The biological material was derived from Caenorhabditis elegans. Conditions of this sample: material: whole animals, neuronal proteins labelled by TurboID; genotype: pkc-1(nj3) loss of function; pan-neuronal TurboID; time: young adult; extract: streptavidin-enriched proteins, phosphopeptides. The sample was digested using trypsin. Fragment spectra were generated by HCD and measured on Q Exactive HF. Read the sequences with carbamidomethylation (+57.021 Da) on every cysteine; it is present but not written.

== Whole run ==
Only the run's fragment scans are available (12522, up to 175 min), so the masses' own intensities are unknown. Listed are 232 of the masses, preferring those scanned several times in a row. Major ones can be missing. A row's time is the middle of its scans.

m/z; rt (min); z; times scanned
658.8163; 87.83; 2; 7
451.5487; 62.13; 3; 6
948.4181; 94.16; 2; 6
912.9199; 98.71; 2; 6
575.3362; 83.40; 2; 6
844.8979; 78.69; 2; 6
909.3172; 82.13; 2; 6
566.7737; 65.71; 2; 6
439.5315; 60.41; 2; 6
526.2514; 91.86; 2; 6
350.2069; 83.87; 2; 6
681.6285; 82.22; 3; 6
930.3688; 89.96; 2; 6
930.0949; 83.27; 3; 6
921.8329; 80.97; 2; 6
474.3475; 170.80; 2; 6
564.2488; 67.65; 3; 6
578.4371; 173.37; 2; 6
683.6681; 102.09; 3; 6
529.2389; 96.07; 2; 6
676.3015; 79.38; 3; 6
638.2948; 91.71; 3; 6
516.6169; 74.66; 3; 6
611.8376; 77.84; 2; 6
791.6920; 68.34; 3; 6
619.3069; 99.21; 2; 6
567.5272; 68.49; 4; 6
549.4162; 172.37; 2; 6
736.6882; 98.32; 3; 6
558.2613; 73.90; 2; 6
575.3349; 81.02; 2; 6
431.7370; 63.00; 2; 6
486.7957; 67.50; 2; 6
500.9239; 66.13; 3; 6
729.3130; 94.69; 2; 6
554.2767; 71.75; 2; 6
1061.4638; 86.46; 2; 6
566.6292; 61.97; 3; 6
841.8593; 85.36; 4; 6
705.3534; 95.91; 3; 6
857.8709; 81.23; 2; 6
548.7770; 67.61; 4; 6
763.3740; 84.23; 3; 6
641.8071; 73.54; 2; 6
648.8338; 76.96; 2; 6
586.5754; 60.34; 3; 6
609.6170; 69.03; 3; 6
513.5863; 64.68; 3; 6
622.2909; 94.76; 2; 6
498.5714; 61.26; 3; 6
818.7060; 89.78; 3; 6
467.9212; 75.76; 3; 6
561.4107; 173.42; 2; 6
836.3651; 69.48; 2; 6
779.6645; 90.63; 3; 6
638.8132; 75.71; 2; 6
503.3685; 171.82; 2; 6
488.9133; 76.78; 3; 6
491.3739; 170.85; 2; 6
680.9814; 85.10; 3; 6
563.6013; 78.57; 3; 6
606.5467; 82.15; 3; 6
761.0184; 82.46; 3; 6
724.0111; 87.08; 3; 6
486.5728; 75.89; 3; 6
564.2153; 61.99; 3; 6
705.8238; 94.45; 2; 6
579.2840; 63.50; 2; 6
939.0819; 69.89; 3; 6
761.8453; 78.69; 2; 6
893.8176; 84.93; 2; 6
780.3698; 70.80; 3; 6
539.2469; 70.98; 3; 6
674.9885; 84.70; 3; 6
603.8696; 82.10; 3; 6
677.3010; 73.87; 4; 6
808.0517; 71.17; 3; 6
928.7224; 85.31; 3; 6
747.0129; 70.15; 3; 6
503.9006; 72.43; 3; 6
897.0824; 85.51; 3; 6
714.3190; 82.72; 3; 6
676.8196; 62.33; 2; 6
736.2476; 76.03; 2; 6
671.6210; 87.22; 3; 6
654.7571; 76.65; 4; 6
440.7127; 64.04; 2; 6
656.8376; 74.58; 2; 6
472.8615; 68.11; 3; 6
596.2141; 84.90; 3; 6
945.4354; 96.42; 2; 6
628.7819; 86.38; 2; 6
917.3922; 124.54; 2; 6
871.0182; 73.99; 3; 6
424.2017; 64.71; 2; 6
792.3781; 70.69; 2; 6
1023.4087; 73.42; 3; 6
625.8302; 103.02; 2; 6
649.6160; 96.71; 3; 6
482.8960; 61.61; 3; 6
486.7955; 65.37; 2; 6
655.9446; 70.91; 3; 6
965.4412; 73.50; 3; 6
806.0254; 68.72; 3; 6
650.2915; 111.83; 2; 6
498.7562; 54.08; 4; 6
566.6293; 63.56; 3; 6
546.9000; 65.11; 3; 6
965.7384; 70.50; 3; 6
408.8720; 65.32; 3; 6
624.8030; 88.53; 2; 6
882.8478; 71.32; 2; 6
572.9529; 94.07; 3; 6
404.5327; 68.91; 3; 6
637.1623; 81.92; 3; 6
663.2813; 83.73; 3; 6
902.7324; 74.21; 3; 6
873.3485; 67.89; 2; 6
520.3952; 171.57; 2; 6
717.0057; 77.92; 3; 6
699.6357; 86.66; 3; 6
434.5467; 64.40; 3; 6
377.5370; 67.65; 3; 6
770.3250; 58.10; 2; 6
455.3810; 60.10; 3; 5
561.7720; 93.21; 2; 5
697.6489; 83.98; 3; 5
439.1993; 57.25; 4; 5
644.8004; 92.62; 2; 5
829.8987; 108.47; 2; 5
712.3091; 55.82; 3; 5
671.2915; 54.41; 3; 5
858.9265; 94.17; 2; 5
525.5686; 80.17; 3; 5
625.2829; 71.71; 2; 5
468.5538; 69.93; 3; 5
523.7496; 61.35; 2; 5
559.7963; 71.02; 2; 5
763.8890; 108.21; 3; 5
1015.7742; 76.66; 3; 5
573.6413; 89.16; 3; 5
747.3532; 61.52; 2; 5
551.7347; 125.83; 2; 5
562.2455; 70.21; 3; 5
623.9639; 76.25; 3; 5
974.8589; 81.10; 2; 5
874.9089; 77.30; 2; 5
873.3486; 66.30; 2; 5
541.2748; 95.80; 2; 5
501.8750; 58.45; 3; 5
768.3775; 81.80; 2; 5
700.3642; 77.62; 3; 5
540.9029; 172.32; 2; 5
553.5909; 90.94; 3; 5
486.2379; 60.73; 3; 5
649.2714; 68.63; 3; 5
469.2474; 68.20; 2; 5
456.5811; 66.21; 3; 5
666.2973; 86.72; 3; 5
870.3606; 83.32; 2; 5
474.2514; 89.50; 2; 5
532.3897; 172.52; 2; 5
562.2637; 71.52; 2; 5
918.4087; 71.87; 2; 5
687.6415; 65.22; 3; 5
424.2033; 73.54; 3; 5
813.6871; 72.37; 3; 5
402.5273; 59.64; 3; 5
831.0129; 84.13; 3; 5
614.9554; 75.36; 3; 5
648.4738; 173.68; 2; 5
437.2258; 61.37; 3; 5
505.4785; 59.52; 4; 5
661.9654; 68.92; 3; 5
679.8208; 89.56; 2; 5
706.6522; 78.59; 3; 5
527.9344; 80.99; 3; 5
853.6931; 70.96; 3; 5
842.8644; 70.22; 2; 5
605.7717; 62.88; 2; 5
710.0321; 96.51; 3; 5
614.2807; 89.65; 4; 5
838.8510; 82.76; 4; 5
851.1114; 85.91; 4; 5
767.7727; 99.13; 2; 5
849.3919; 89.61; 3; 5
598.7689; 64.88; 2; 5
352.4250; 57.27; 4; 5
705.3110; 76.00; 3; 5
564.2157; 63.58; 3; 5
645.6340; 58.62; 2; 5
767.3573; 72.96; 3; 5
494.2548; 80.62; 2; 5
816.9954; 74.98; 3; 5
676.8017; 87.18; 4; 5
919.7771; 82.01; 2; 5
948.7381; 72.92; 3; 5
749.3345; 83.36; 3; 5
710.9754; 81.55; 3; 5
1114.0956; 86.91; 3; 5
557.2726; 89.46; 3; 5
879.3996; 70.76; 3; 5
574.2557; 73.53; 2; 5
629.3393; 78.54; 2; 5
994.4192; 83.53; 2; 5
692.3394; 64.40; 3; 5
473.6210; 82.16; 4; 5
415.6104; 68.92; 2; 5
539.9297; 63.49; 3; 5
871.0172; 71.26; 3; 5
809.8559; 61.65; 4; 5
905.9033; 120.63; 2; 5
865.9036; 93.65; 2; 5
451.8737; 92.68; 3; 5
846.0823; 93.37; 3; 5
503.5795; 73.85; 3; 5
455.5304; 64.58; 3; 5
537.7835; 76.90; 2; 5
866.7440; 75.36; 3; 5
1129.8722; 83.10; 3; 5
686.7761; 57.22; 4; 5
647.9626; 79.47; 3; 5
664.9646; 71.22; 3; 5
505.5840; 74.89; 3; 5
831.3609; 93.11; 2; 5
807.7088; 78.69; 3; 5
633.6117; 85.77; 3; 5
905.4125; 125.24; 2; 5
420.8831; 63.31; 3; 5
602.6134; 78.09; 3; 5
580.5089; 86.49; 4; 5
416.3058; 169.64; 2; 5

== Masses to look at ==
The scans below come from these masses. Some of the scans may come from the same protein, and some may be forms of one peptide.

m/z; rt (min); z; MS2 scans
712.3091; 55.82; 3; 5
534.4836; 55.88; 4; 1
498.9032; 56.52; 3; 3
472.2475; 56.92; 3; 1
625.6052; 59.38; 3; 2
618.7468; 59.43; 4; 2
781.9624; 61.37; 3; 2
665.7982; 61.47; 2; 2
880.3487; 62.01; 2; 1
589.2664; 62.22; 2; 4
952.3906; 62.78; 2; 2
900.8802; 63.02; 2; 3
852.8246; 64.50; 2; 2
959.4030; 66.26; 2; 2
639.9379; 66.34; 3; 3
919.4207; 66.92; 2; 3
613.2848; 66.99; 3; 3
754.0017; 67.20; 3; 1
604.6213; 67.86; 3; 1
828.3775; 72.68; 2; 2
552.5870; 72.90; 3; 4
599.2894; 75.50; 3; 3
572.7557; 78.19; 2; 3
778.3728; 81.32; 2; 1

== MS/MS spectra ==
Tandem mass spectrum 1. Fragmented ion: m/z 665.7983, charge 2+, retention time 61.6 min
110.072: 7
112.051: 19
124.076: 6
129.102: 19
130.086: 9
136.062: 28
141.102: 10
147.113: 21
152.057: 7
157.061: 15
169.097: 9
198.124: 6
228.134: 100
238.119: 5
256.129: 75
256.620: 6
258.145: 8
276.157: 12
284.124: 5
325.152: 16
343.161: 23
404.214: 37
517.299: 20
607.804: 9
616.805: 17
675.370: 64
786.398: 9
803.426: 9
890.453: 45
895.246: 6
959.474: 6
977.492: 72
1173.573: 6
Matches:
1. SS(ph)VSSQGTIGAEK 75%
2. S(ph)SVSSQGTIGAEK 20%
Source protein: Protein transport protein sec16 (sec-16a.2, H2KZQ8)
Peak assignments (top candidate): 256.129 -> b3-H3PO4; 977.492 -> y10; 675.370 -> y7; 890.453 -> y9; 404.214 -> y4; 343.161 -> b4-H3PO4; 147.113 -> y1; 517.299 -> y5; 129.102 -> y1-H2O; 616.805 -> precursor-H3PO4(2+); 157.061 -> b2-H3PO4; 276.157 -> y2; 786.398 -> y8-NH3; 803.426 -> y8; 130.086 -> y1-NH3; 258.145 -> y2-H2O; 959.474 -> y10-H2O

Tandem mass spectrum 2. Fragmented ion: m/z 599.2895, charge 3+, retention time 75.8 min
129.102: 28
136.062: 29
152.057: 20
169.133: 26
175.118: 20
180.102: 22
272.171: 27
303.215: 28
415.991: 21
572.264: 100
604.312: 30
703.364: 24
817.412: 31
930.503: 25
Matches:
1. RSMS(ph)QPVLNVEGDKR 55%
2. RS(ph)MSQPVLNVEGDKR 40%
Source protein: Spindle-defective protein 5 (spd-5, P91349)
Peak assignments (top candidate): 572.264 -> b5-H3PO4; 817.412 -> y7; 604.312 -> y5; 303.215 -> y2; 930.503 -> y8; 703.364 -> y6; 175.118 -> y1

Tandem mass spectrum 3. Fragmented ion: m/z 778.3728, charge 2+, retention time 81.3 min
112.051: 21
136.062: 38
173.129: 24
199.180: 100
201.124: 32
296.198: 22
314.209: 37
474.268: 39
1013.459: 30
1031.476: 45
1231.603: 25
Matches:
1. LISISS(ph)GENTPTTR 45%
2. LISISSGENT(ph)PTTR 25%
3. LISIS(ph)SGENTPTTR 20%
Source protein: Numb-related protein 1 (num-1, Q9XTY6)
Peak assignments (top candidate): 199.180 -> a2; 1031.476 -> y10-H3PO4; 474.268 -> y4; 314.209 -> b3; 201.124 -> int IS; 1231.603 -> y12-H3PO4; 173.129 -> int IS-CO; 296.198 -> b3-H2O

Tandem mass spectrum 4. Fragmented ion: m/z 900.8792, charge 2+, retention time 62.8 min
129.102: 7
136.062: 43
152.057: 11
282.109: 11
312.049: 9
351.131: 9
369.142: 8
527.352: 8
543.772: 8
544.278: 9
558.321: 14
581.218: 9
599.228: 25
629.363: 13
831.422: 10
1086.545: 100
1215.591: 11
Matches:
1. TSS(ph)TEEPSASDAPAATAK 30%
2. TS(ph)STEEPSASDAPAATAK 30%
3. TSST(ph)EEPSASDAPAATAK 15%
4. T(ph)SSTEEPSASDAPAATAK 15%
Source protein: DIOX_N domain-containing protein (lin-40, O61907)
Peak assignments (top candidate): 1086.545 -> y12; 558.321 -> y6; 629.363 -> y7; 1215.591 -> y13; 831.422 -> y9; 544.278 -> y12(2+) M+1; 543.772 -> y12(2+); 129.102 -> y1-H2O

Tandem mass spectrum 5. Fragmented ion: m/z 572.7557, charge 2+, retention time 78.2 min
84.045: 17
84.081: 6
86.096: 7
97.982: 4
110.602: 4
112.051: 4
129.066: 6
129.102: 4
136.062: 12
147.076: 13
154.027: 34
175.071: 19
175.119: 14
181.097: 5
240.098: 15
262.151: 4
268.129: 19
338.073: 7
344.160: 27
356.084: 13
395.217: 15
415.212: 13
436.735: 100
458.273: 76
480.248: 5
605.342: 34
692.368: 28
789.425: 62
Matches:
1. SST(ph)PSFPVSR 98%
Source protein: Tensin homolog (tns-1, H2L045)
Peak assignments: 436.735 -> y8-H3PO4(2+); 458.273 -> y4; 789.425 -> y7; 605.342 -> y5; 692.368 -> y6; 175.071 -> b2; 395.217 -> y7(2+); 175.119 -> y1; 356.084 -> b3; 147.076 -> a2; 338.073 -> b3-H2O; 480.248 -> y9-H3PO4(2+); 262.151 -> y2

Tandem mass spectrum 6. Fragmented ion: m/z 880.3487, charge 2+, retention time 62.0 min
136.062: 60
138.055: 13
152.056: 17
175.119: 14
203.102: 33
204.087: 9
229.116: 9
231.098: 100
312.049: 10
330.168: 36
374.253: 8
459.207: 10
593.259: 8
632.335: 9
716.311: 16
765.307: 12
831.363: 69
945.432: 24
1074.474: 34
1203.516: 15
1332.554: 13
Matches:
1. TEVEEEES(ph)DEEKAR 99%
Source protein: G-patch domain-containing protein (CELE_T23G7.3, Q22705)
Peak assignments: 231.098 -> b2; 831.363 -> precursor-H3PO4(2+); 330.168 -> b3; 1074.474 -> y9-H3PO4; 203.102 -> a2; 945.432 -> y8-H3PO4; 716.311 -> y12-H3PO4(2+); 1203.516 -> y10-H3PO4; 175.119 -> y1; 1332.554 -> y11-H3PO4; 765.307 -> y12(2+); 459.207 -> b4; 632.335 -> y5; 229.116 -> int EV; 374.253 -> y3

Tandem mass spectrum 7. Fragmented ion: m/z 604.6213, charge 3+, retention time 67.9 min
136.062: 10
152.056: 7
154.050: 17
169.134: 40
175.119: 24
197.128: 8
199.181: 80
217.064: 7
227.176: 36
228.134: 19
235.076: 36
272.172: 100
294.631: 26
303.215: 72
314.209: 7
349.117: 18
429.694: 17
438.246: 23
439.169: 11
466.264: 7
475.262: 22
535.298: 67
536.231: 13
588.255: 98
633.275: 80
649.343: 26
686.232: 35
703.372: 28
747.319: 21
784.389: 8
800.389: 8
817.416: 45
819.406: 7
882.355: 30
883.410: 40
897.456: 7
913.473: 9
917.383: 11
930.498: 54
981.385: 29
Matches:
1. RSM(ox)S(ph)QPVLNVEGDKR 60%
2. RS(ph)M(ox)SQPVLNVEGDKR 35%
Source protein: Spindle-defective protein 5 (spd-5, P91349)
Peak assignments (top candidate): 588.255 -> b5-H3PO4; 303.215 -> y2; 930.498 -> y8; 817.416 -> y7; 686.232 -> b5; 882.355 -> b7; 703.372 -> y6; 294.631 -> b5-H3PO4(2+); 175.119 -> y1; 475.262 -> y4; 913.473 -> y8-NH3; 800.389 -> y7-NH3; 897.456 -> b8-H3PO4

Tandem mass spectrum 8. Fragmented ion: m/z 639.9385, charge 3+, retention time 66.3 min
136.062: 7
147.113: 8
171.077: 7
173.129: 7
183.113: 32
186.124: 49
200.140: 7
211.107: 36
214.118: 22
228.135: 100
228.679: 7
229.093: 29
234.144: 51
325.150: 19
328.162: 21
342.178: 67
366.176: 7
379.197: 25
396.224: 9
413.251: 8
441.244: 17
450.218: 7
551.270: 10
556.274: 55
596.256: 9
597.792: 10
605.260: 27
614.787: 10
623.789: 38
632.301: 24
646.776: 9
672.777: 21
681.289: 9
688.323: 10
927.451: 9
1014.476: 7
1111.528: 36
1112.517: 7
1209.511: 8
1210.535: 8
Matches:
1. LNNVST(ph)PSGS(ph)LHTSESK 75%
2. LNNVST(ph)PS(ph)GSLHTSESK 20%
Source protein: Casein kinase I gamma (csnk-1, Q8WQ99)
Peak assignments (top candidate): 228.135 -> b2; 342.178 -> b3; 556.274 -> y11-H3PO4(2+); 234.144 -> y2; 186.124 -> int NV-CO; 211.107 -> b2-NH3; 1111.528 -> y11-H3PO4; 229.093 -> int NN; 605.260 -> y11(2+); 214.118 -> int NV; 328.162 -> int NNV; 325.150 -> b3-NH3; 441.244 -> b4; 688.323 -> y6; 551.270 -> y5; 646.776 -> y12-H3PO4(2+); 596.256 -> y11-H2O(2+); 927.451 -> y9-H3PO4; 1209.511 -> y11; 147.113 -> y1; 413.251 -> a4; 200.140 -> a2; 450.218 -> y4; 1014.476 -> y10-H3PO4

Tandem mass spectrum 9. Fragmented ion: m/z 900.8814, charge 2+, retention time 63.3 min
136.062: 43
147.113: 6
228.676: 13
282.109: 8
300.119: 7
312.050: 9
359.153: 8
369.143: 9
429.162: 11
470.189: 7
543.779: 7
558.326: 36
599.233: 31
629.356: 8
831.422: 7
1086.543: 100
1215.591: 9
Matches:
1. TSS(ph)TEEPSASDAPAATAK 30%
2. TS(ph)STEEPSASDAPAATAK 25%
3. T(ph)SSTEEPSASDAPAATAK 15%
4. TSST(ph)EEPSASDAPAATAK 15%
Source protein: DIOX_N domain-containing protein (lin-40, O61907)
Peak assignments (top candidate): 1086.543 -> y12; 558.326 -> y6; 1215.591 -> y13; 629.356 -> y7; 359.153 -> b4-H3PO4; 831.422 -> y9; 543.779 -> y12(2+); 147.113 -> y1

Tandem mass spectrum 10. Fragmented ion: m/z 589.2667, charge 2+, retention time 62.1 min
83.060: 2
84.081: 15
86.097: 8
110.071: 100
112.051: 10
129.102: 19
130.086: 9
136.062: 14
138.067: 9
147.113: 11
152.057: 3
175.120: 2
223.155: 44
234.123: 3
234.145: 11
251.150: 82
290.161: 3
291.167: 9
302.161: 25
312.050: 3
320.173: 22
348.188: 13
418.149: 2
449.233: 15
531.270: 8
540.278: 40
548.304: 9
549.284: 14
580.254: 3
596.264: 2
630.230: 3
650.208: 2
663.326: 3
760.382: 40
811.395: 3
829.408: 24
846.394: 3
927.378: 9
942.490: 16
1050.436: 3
Matches:
1. HLS(ph)PDVTGGSK 99%
Source protein: Numb-related protein 1 (num-1, Q9XTY6)
Peak assignments: 110.071 -> Imm-H; 251.150 -> b2; 223.155 -> a2; 760.382 -> y8; 540.278 -> precursor-H3PO4(2+); 829.408 -> y9-H3PO4; 320.173 -> b3-H3PO4; 129.102 -> y1-H2O; 942.490 -> y10-H3PO4; 449.233 -> y5; 84.081 -> Imm-K-NH3; 348.188 -> y4; 147.113 -> y1; 234.145 -> y2; 548.304 -> y6; 927.378 -> y9; 291.167 -> y3; 130.086 -> y1-NH3; 86.097 -> Imm-L/I; 630.230 -> b5; 663.326 -> y7; 418.149 -> b3

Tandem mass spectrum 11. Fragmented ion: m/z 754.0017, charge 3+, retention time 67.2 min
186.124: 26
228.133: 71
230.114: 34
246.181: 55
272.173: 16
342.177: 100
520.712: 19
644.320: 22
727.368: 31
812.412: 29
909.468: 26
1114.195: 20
Matches:
1. LNNVST(ph)PSGSLHTSES(ph)KDVK 10%
2. LNNVST(ph)PSGSLHTS(ph)ESKDVK 10%
3. LNNVST(ph)PS(ph)GSLHTSESKDVK 10%
4. LNNVST(ph)PSGS(ph)LHTSESKDVK 5%
Source protein: Casein kinase I gamma (csnk-1, Q8WQ99), if the peptide is right
Peak assignments (top candidate): 342.177 -> b3; 228.133 -> b2; 246.181 -> y2; 727.368 -> y14-H3PO4(2+)

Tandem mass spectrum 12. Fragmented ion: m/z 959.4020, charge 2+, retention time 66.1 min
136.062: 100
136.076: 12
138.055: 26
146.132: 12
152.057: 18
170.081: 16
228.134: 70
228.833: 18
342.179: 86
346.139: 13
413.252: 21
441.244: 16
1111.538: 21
Matches:
1. LNNVST(ph)PSGSLHTSES(ph)K 15%
2. LNNVST(ph)PSGSLHTS(ph)ESK 15%
3. LNNVST(ph)PSGS(ph)LHTSESK 10%
4. LNNVS(ph)TPSGSLHTSES(ph)K 10%
Source protein: Casein kinase I gamma (csnk-1, Q8WQ99), if the peptide is right
Peak assignments (top candidate): 342.179 -> b3; 228.134 -> b2; 1111.538 -> y11-H3PO4; 413.252 -> a4; 441.244 -> b4

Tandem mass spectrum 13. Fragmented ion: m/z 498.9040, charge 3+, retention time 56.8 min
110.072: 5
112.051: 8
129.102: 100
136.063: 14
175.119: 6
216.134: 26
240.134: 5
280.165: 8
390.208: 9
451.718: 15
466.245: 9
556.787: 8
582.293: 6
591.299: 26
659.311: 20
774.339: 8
Matches:
1. SKS(ph)PLKDGPDSQR 99%
Source protein: Ulp1 protease family, C-terminal catalytic domain containing protein (CELE_Y94H6A.10, Q75MI6)
Peak assignments: 591.299 -> y11-H3PO4(2+); 216.134 -> b2; 659.311 -> y6; 451.718 -> y8(2+); 390.208 -> y3; 466.245 -> precursor-H3PO4(3+); 774.339 -> y7; 556.787 -> y10(2+); 175.119 -> y1

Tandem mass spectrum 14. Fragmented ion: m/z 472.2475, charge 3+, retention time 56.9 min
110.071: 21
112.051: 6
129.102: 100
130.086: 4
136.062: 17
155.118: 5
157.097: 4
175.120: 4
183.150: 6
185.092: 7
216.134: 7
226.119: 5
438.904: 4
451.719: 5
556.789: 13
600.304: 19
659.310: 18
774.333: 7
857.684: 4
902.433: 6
Against scan 13, this peptide measures about 79.97 Da lighter. Shared peaks include that scan's b2, y1, y6, y7 and y8(2+).
Matches:
1. SKSPLKDGPDSQR 99%
Source protein: Ulp1 protease family, C-terminal catalytic domain containing protein (CELE_Y94H6A.10, Q75MI6)
Peak assignments: 600.304 -> y11(2+); 659.310 -> y6; 216.134 -> b2; 774.333 -> y7; 902.433 -> y8; 451.719 -> y8(2+); 175.120 -> y1

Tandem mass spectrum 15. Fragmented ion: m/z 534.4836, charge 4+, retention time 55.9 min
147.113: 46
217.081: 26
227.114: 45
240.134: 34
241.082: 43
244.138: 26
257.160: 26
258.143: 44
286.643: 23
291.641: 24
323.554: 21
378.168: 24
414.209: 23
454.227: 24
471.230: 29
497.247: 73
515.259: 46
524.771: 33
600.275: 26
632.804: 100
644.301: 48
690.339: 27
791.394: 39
Matches:
1. SRTS(ph)TEESEEKTSNDVQK 50%
2. SRT(ph)STEESEEKTSNDVQK 30%
3. SRTST(ph)EESEEKTSNDVQK 10%
4. S(ph)RTSTEESEEKTSNDVQK 5%
Source protein: Striatin N-terminal domain-containing protein (cash-1, G5EE12)
Peak assignments (top candidate): 632.804 -> y11(2+); 644.301 -> b6-H3PO4; 147.113 -> y1; 515.259 -> b5-H3PO4; 227.114 -> b2-NH3; 258.143 -> y2-NH3; 791.394 -> y7; 524.771 -> y9(2+); 690.339 -> y6; 244.138 -> b2; 217.081 -> int ES; 257.160 -> y2-H2O; 414.209 -> b4-H3PO4

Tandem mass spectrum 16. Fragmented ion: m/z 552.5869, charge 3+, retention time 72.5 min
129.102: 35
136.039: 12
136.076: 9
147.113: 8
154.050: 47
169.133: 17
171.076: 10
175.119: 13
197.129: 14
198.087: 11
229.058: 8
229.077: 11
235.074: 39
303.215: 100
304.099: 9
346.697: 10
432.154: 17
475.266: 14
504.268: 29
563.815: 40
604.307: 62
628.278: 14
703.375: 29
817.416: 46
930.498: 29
Matches:
1. SM(ox)S(ph)QPVLNVEGDKR 90%
2. S(ph)M(ox)SQPVLNVEGDKR 10%
Source protein: Spindle-defective protein 5 (spd-5, P91349)
Peak assignments (top candidate): 303.215 -> y2; 604.307 -> y5; 817.416 -> y7; 563.815 -> y10(2+); 235.074 -> b2; 703.375 -> y6; 930.498 -> y8; 169.133 -> int PV-CO; 432.154 -> b4-H3PO4; 197.129 -> int PV; 475.266 -> y4; 628.278 -> b6-H3PO4; 175.119 -> y1; 171.076 -> b2-CH4SO; 304.099 -> b3-H3PO4

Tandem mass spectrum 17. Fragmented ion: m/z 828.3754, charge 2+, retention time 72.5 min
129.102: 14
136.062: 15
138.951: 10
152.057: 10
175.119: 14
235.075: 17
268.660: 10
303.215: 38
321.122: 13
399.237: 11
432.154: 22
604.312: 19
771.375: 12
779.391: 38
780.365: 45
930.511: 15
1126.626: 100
The same neutral mass as scan 16, at another charge and at about the same time. Recurring here: scan 16's b2, y1, y2, y5 and y8.
Matches:
1. SM(ox)S(ph)QPVLNVEGDKR 80%
2. S(ph)M(ox)SQPVLNVEGDKR 10%
Source protein: Spindle-defective protein 5 (spd-5, P91349)
Peak assignments (top candidate): 1126.626 -> y10; 303.215 -> y2; 779.391 -> precursor-H3PO4(2+); 432.154 -> b4-H3PO4; 604.312 -> y5; 235.075 -> b2; 930.511 -> y8; 175.119 -> y1

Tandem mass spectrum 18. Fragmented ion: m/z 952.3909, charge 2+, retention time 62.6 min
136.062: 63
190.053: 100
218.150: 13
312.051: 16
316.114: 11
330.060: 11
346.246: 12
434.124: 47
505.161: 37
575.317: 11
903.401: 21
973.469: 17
Matches:
1. (ac)-M(ox)EDASQLSNS(ph)QNDKAK 45%
2. (ac)-M(ox)EDASQLS(ph)NSQNDKAK 40%
3. (ac)-M(ox)EDAS(ph)QLSNSQNDKAK 5%
Source protein: Striatin N-terminal domain-containing protein (cash-1, G5EE12)
Peak assignments (top candidate): 190.053 -> b1; 434.124 -> b3; 505.161 -> b4; 903.401 -> precursor-H3PO4(2+); 973.469 -> y9-H3PO4; 218.150 -> y2; 346.246 -> y3; 575.317 -> y5; 316.114 -> int EDA

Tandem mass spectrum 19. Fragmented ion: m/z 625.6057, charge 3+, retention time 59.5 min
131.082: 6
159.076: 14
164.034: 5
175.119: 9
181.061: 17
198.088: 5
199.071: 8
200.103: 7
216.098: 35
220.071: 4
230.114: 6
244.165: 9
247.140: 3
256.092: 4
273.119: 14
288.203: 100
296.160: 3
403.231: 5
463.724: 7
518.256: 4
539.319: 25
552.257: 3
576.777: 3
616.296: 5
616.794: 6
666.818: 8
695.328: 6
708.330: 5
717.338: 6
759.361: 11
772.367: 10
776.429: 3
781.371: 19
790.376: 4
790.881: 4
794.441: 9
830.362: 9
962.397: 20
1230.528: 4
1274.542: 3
Matches:
1. SQGATT(ph)PPEHRDDDIR 98%
Source protein: J domain-containing protein (dnj-25, A0A486WXP9)
Peak assignments: 288.203 -> y2; 216.098 -> b2; 781.371 -> y14-H3PO4(2+); 273.119 -> b3; 772.367 -> y6-NH3; 175.119 -> y1; 830.362 -> y14(2+); 199.071 -> b2-NH3; 666.818 -> y11-H3PO4(2+); 463.724 -> y7(2+); 230.114 -> int GAT; 616.794 -> y10-NH3(2+); 717.338 -> y12-H3PO4(2+); 616.296 -> y10-H2O(2+); 403.231 -> y3; 198.088 -> b2-H2O; 256.092 -> b3-NH3; 518.256 -> y4; 576.777 -> y9(2+)

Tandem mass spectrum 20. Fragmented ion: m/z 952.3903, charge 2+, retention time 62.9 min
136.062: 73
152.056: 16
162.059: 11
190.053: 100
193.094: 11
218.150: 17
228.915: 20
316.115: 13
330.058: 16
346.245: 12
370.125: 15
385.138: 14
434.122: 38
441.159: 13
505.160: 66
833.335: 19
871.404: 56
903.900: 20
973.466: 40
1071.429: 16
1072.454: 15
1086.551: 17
Matches:
1. (ac)-M(ox)EDASQLSNS(ph)QNDKAK 75%
2. (ac)-M(ox)EDASQLS(ph)NSQNDKAK 15%
Source protein: Striatin N-terminal domain-containing protein (cash-1, G5EE12)
Peak assignments (top candidate): 190.053 -> b1; 505.160 -> b4; 973.466 -> y9-H3PO4; 434.122 -> b3; 833.335 -> b7; 1086.551 -> y10-H3PO4; 218.150 -> y2; 370.125 -> b3-CH4SO; 441.159 -> b4-CH4SO; 316.115 -> int EDA; 346.245 -> y3; 162.059 -> a1

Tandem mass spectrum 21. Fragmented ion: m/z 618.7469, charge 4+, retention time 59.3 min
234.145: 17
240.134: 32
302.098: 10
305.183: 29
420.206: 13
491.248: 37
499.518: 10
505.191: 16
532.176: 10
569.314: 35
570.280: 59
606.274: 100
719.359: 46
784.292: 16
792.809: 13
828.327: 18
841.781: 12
Matches:
1. KEKS(ph)DSDSDDGHDDAALDADASK 30%
2. KEKSDSDS(ph)DDGHDDAALDADASK 30%
3. KEKSDS(ph)DSDDGHDDAALDADASK 30%
Source protein: Striatin N-terminal domain-containing protein (cash-1, G5EE12)
Peak assignments (top candidate): 606.274 -> y6; 719.359 -> y7; 491.248 -> y5; 240.134 -> b2-H2O; 305.183 -> y3; 828.327 -> b16-H3PO4(2+); 234.145 -> y2; 792.809 -> b15-H3PO4(2+); 420.206 -> y4; 302.098 -> int DDA; 499.518 -> b13(3+)

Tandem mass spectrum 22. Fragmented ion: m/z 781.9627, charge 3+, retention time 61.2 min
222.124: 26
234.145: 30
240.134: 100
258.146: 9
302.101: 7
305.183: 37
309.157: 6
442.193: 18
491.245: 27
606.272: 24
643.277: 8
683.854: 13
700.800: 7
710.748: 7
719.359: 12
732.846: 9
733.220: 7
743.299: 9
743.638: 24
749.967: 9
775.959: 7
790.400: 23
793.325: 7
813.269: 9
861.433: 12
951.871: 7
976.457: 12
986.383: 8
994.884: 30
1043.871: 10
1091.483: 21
Matches:
1. EKSDS(ph)DSDDGHDDAALDADASK 50%
2. EKSDSDS(ph)DDGHDDAALDADASK 30%
3. EKS(ph)DSDSDDGHDDAALDADASK 15%
Source protein: Striatin N-terminal domain-containing protein (cash-1, G5EE12)
Peak assignments (top candidate): 240.134 -> b2-H2O; 305.183 -> y3; 994.884 -> y20-H3PO4(2+); 234.145 -> y2; 491.245 -> y5; 606.272 -> y6; 790.400 -> y8; 1091.483 -> y11; 442.193 -> b4-H2O; 976.457 -> y10; 861.433 -> y9; 719.359 -> y7; 1043.871 -> y20(2+); 258.146 -> b2; 813.269 -> b15(2+); 643.277 -> y13(2+); 733.220 -> b13-H2O(2+); 302.101 -> int DDA; 793.325 -> y16-NH3(2+); 700.800 -> y14(2+); 775.959 -> precursor-H2O(3+)

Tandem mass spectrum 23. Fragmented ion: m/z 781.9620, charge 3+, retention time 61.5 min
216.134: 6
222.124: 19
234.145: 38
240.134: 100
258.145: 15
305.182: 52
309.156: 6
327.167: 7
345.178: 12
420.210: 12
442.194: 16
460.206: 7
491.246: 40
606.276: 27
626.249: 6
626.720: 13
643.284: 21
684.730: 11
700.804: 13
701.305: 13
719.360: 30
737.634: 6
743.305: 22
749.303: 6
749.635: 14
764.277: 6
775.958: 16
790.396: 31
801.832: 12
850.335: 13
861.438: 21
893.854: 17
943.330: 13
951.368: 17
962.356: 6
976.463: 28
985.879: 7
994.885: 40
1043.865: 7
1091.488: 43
Matches:
1. EKSDS(ph)DSDDGHDDAALDADASK 85%
2. EKSDSDS(ph)DDGHDDAALDADASK 15%
Source protein: Striatin N-terminal domain-containing protein (cash-1, G5EE12)
Peak assignments (top candidate): 240.134 -> b2-H2O; 305.182 -> y3; 1091.488 -> y11; 994.885 -> y20-H3PO4(2+); 491.246 -> y5; 234.145 -> y2; 790.396 -> y8; 719.360 -> y7; 976.463 -> y10; 606.276 -> y6; 643.284 -> y13(2+); 861.438 -> y9; 951.368 -> y19-H3PO4(2+); 893.854 -> y18-H3PO4(2+); 442.194 -> b4-H2O; 775.958 -> precursor-H2O(3+); 258.145 -> b2; 749.635 -> precursor-H3PO4(3+) M+1; 701.305 -> y14(2+) M+1; 700.804 -> y14(2+); 850.335 -> y17-H2O(2+); 345.178 -> b3; 801.832 -> y16(2+); 420.210 -> y4; 327.167 -> b3-H2O; 460.206 -> b4; 1043.865 -> y20(2+); 749.303 -> precursor-H3PO4(3+); 764.277 -> b15-H3PO4(2+); 216.134 -> y2-H2O

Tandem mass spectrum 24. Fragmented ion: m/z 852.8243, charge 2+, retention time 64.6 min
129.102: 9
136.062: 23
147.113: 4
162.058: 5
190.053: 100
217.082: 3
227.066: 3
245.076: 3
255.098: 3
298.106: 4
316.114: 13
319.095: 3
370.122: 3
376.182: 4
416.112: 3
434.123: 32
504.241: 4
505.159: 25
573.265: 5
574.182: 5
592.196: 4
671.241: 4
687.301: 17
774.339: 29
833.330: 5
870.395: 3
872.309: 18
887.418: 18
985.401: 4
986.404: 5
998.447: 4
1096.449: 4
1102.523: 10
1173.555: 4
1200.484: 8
Matches:
1. (ac)-M(ox)EDASQLSNS(ph)QNDK 99%
Source protein: Striatin N-terminal domain-containing protein (cash-1, G5EE12)
Peak assignments: 190.053 -> b1; 434.123 -> b3; 774.339 -> y7-H3PO4; 505.159 -> b4; 887.418 -> y8-H3PO4; 872.309 -> y7; 687.301 -> y6-H3PO4; 316.114 -> int EDA; 1102.523 -> y10-H3PO4; 129.102 -> y1-H2O; 1200.484 -> y10; 833.330 -> b7; 162.058 -> a1; 573.265 -> y5-H3PO4; 986.404 -> y8 M+1; 574.182 -> b5-H2O; 504.241 -> y4; 671.241 -> y5; 376.182 -> y3; 985.401 -> y8; 592.196 -> b5; 147.113 -> y1; 1173.555 -> y11-H3PO4; 227.066 -> int ED-H2O; 319.095 -> b2; 245.076 -> int ED; 255.098 -> b2-CH4SO; 416.112 -> b3-H2O; 370.122 -> b3-CH4SO; 217.082 -> int ED-CO

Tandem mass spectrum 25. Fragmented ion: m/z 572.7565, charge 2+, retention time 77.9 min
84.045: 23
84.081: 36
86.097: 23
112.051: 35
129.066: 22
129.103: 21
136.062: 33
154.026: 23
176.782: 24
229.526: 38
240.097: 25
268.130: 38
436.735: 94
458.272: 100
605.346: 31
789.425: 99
The same precursor as scan 5 and at about the same time. The peaks in common include scan 5's y4, y5 and y7.
Matches:
1. SST(ph)PSFPVSR 85%
Source protein: Tensin homolog (tns-1, H2L045)
Peak assignments: 458.272 -> y4; 789.425 -> y7; 436.735 -> y8-H3PO4(2+); 605.346 -> y5

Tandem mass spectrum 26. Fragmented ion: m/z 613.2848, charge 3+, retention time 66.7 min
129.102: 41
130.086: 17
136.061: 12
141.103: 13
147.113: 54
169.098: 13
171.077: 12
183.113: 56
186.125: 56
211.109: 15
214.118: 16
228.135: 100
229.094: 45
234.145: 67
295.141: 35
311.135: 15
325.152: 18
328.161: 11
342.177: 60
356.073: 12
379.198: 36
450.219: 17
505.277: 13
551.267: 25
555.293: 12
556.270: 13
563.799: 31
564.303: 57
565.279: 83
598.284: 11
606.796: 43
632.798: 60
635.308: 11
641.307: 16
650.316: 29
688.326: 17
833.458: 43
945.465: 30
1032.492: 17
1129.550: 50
Matches:
1. LNNVST(ph)PSGSLHTSESK 98%
Source protein: Casein kinase I gamma (csnk-1, Q8WQ99)
Peak assignments: 228.135 -> b2; 565.279 -> y11(2+); 234.145 -> y2; 342.177 -> b3; 186.125 -> int NV-CO; 147.113 -> y1; 1129.550 -> y11; 229.094 -> int NN; 606.796 -> y12-H3PO4(2+); 129.102 -> y1-H2O; 945.465 -> y9; 650.316 -> y13-H3PO4(2+); 551.267 -> y5; 325.152 -> b3-NH3; 450.219 -> y4; 1032.492 -> y10; 688.326 -> y6; 130.086 -> y1-NH3; 214.118 -> int NV; 211.109 -> b2-NH3; 556.270 -> y11-H2O(2+); 328.161 -> int NNV

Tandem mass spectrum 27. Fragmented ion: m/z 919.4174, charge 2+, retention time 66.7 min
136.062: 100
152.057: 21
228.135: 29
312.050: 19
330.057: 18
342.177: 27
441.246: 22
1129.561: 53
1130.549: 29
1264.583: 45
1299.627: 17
Same neutral mass as scan 26, at another charge and at about the same time. Recurring here: that scan's b2, b3 and y11.
Matches:
1. LNNVST(ph)PSGSLHTSESK 70%
2. LNNVS(ph)TPSGSLHTSESK 15%
Source protein: Casein kinase I gamma (csnk-1, Q8WQ99)
Peak assignments (top candidate): 1129.561 -> y11; 228.135 -> b2; 342.177 -> b3; 441.246 -> b4; 1299.627 -> y13-H3PO4

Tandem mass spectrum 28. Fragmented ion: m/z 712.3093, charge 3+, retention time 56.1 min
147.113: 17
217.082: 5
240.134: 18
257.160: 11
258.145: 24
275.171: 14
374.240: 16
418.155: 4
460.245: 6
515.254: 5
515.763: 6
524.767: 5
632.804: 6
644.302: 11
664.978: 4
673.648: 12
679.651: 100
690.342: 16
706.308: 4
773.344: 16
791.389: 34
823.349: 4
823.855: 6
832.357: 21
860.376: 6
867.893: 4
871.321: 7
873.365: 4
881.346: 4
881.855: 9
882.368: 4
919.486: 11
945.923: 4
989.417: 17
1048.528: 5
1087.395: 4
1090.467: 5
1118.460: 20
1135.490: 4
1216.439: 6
Matches:
1. SRTS(ph)TEESEEKTSNDVQK 30%
2. SRTST(ph)EESEEKTSNDVQK 25%
3. S(ph)RTSTEESEEKTSNDVQK 25%
4. SRT(ph)STEESEEKTSNDVQK 15%
Source protein: Striatin N-terminal domain-containing protein (cash-1, G5EE12)
Peak assignments (top candidate): 679.651 -> precursor-H3PO4(3+); 791.389 -> y7; 258.145 -> y2-NH3; 832.357 -> b15-H3PO4(2+); 1118.460 -> b10-H3PO4; 147.113 -> y1; 989.417 -> b9-H3PO4; 773.344 -> b7-H3PO4; 690.342 -> y6; 374.240 -> y3; 275.171 -> y2; 257.160 -> y2-H2O; 919.486 -> y8; 644.302 -> b6-H3PO4; 871.321 -> b7; 632.804 -> y11(2+); 460.245 -> y8(2+); 860.376 -> b8-H3PO4; 515.763 -> y9-H2O(2+); 1216.439 -> b10; 524.767 -> y9(2+); 1048.528 -> y9; 515.254 -> b5-H3PO4; 217.082 -> int ES; 1087.395 -> b9; 881.346 -> b15(2+); 418.155 -> int TSND; 706.308 -> precursor-H2O(3+); 945.923 -> b17-H3PO4(2+)

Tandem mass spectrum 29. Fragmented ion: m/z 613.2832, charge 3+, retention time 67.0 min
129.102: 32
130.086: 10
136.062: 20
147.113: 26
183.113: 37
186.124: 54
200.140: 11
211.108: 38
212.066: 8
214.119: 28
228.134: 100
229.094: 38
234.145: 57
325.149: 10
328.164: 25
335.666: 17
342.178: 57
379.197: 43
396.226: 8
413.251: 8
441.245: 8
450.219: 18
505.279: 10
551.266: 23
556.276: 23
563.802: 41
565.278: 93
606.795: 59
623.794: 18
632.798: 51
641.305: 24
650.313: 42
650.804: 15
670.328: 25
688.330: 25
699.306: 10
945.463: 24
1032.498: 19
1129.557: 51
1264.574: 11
The same precursor as scan 26 and at about the same time. The peaks in common include scan 26's y2, y4, y5, y6, y9, y10, y11 and y11(2+).
Matches:
1. LNNVST(ph)PSGSLHTSESK 98%
Source protein: Casein kinase I gamma (csnk-1, Q8WQ99)
Peak assignments: 228.134 -> b2; 565.278 -> y11(2+); 606.795 -> y12-H3PO4(2+); 234.145 -> y2; 342.178 -> b3; 186.124 -> int NV-CO; 1129.557 -> y11; 650.313 -> y13-H3PO4(2+); 229.094 -> int NN; 211.108 -> b2-NH3; 129.102 -> y1-H2O; 214.119 -> int NV; 147.113 -> y1; 688.330 -> y6; 328.164 -> int NNV; 945.463 -> y9; 551.266 -> y5; 556.276 -> y11-H2O(2+); 1032.498 -> y10; 450.219 -> y4; 335.666 -> y6-H2O(2+); 200.140 -> a2; 325.149 -> b3-NH3; 130.086 -> y1-NH3; 699.306 -> y13(2+); 413.251 -> a4; 441.245 -> b4

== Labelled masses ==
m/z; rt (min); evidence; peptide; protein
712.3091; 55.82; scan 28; SRTS(ph)TEESEEKTSNDVQK (site uncertain); cash-1
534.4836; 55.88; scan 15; SRTS(ph)TEESEEKTSNDVQK (site uncertain); cash-1
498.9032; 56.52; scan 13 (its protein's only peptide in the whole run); SKS(ph)PLKDGPDSQR; Ulp1 protease family, C-terminal catalytic domain containing protein (Q75MI6) (rests on one peptide)
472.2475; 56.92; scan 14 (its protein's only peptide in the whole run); SKSPLKDGPDSQR; Ulp1 protease family, C-terminal catalytic domain containing protein (Q75MI6) (rests on one peptide)
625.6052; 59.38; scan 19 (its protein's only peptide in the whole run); SQGATT(ph)PPEHRDDDIR; dnj-25 (rests on one peptide)
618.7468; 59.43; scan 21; KEKS(ph)DSDSDDGHDDAALDADASK (site uncertain); cash-1
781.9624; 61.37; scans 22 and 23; EKSDS(ph)DSDDGHDDAALDADASK (site uncertain); cash-1
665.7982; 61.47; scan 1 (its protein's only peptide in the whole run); SS(ph)VSSQGTIGAEK (site uncertain); sec-16a.2 (rests on one peptide)
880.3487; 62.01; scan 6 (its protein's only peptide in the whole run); TEVEEEES(ph)DEEKAR; G-patch domain-containing protein (Q22705) (rests on one peptide)
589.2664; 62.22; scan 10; HLS(ph)PDVTGGSK; num-1
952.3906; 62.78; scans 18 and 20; (ac)-M(ox)EDASQLSNS(ph)QNDKAK (site uncertain); cash-1
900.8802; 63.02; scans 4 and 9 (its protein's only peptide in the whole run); TSS(ph)TEEPSASDAPAATAK (site uncertain); lin-40 (rests on one peptide)
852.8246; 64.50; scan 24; (ac)-M(ox)EDASQLSNS(ph)QNDK; cash-1
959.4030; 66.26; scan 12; LNNVST(ph)PSGSLHTSES(ph)K (only a guess); csnk-1, if the peptide is right
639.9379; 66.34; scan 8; LNNVST(ph)PSGS(ph)LHTSESK (site uncertain); csnk-1
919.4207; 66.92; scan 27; LNNVST(ph)PSGSLHTSESK (site uncertain); csnk-1
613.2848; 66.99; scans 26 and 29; LNNVST(ph)PSGSLHTSESK; csnk-1
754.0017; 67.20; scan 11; LNNVST(ph)PSGSLHTSES(ph)KDVK (only a guess); csnk-1, if the peptide is right
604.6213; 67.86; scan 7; RSM(ox)S(ph)QPVLNVEGDKR (site uncertain); spd-5
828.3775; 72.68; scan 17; SM(ox)S(ph)QPVLNVEGDKR (site uncertain); spd-5
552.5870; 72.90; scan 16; SM(ox)S(ph)QPVLNVEGDKR (site uncertain); spd-5
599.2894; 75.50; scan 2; RSMS(ph)QPVLNVEGDKR (site uncertain); spd-5
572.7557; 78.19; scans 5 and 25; SST(ph)PSFPVSR; tns-1
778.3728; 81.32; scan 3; LISISS(ph)GENTPTTR (site uncertain); num-1

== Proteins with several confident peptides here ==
- Scans 2, 7, 16 and 17: 2 peptides of Spindle-defective protein 5 (spd-5, P91349). These scans cover residues 22-36 of its 1198 residues.
- Scans 3 and 10: 2 peptides of Numb-related protein 1 (num-1, Q9XTY6). These scans cover residues 80-90 and 465-478 of its 593 residues.
- Scans 15, 18, 20, 21, 22, 23, 24 and 28: 5 peptides of Striatin N-terminal domain-containing protein (cash-1, G5EE12). These scans cover residues 1-16, 190-212 and 258-275 of its 678 residues.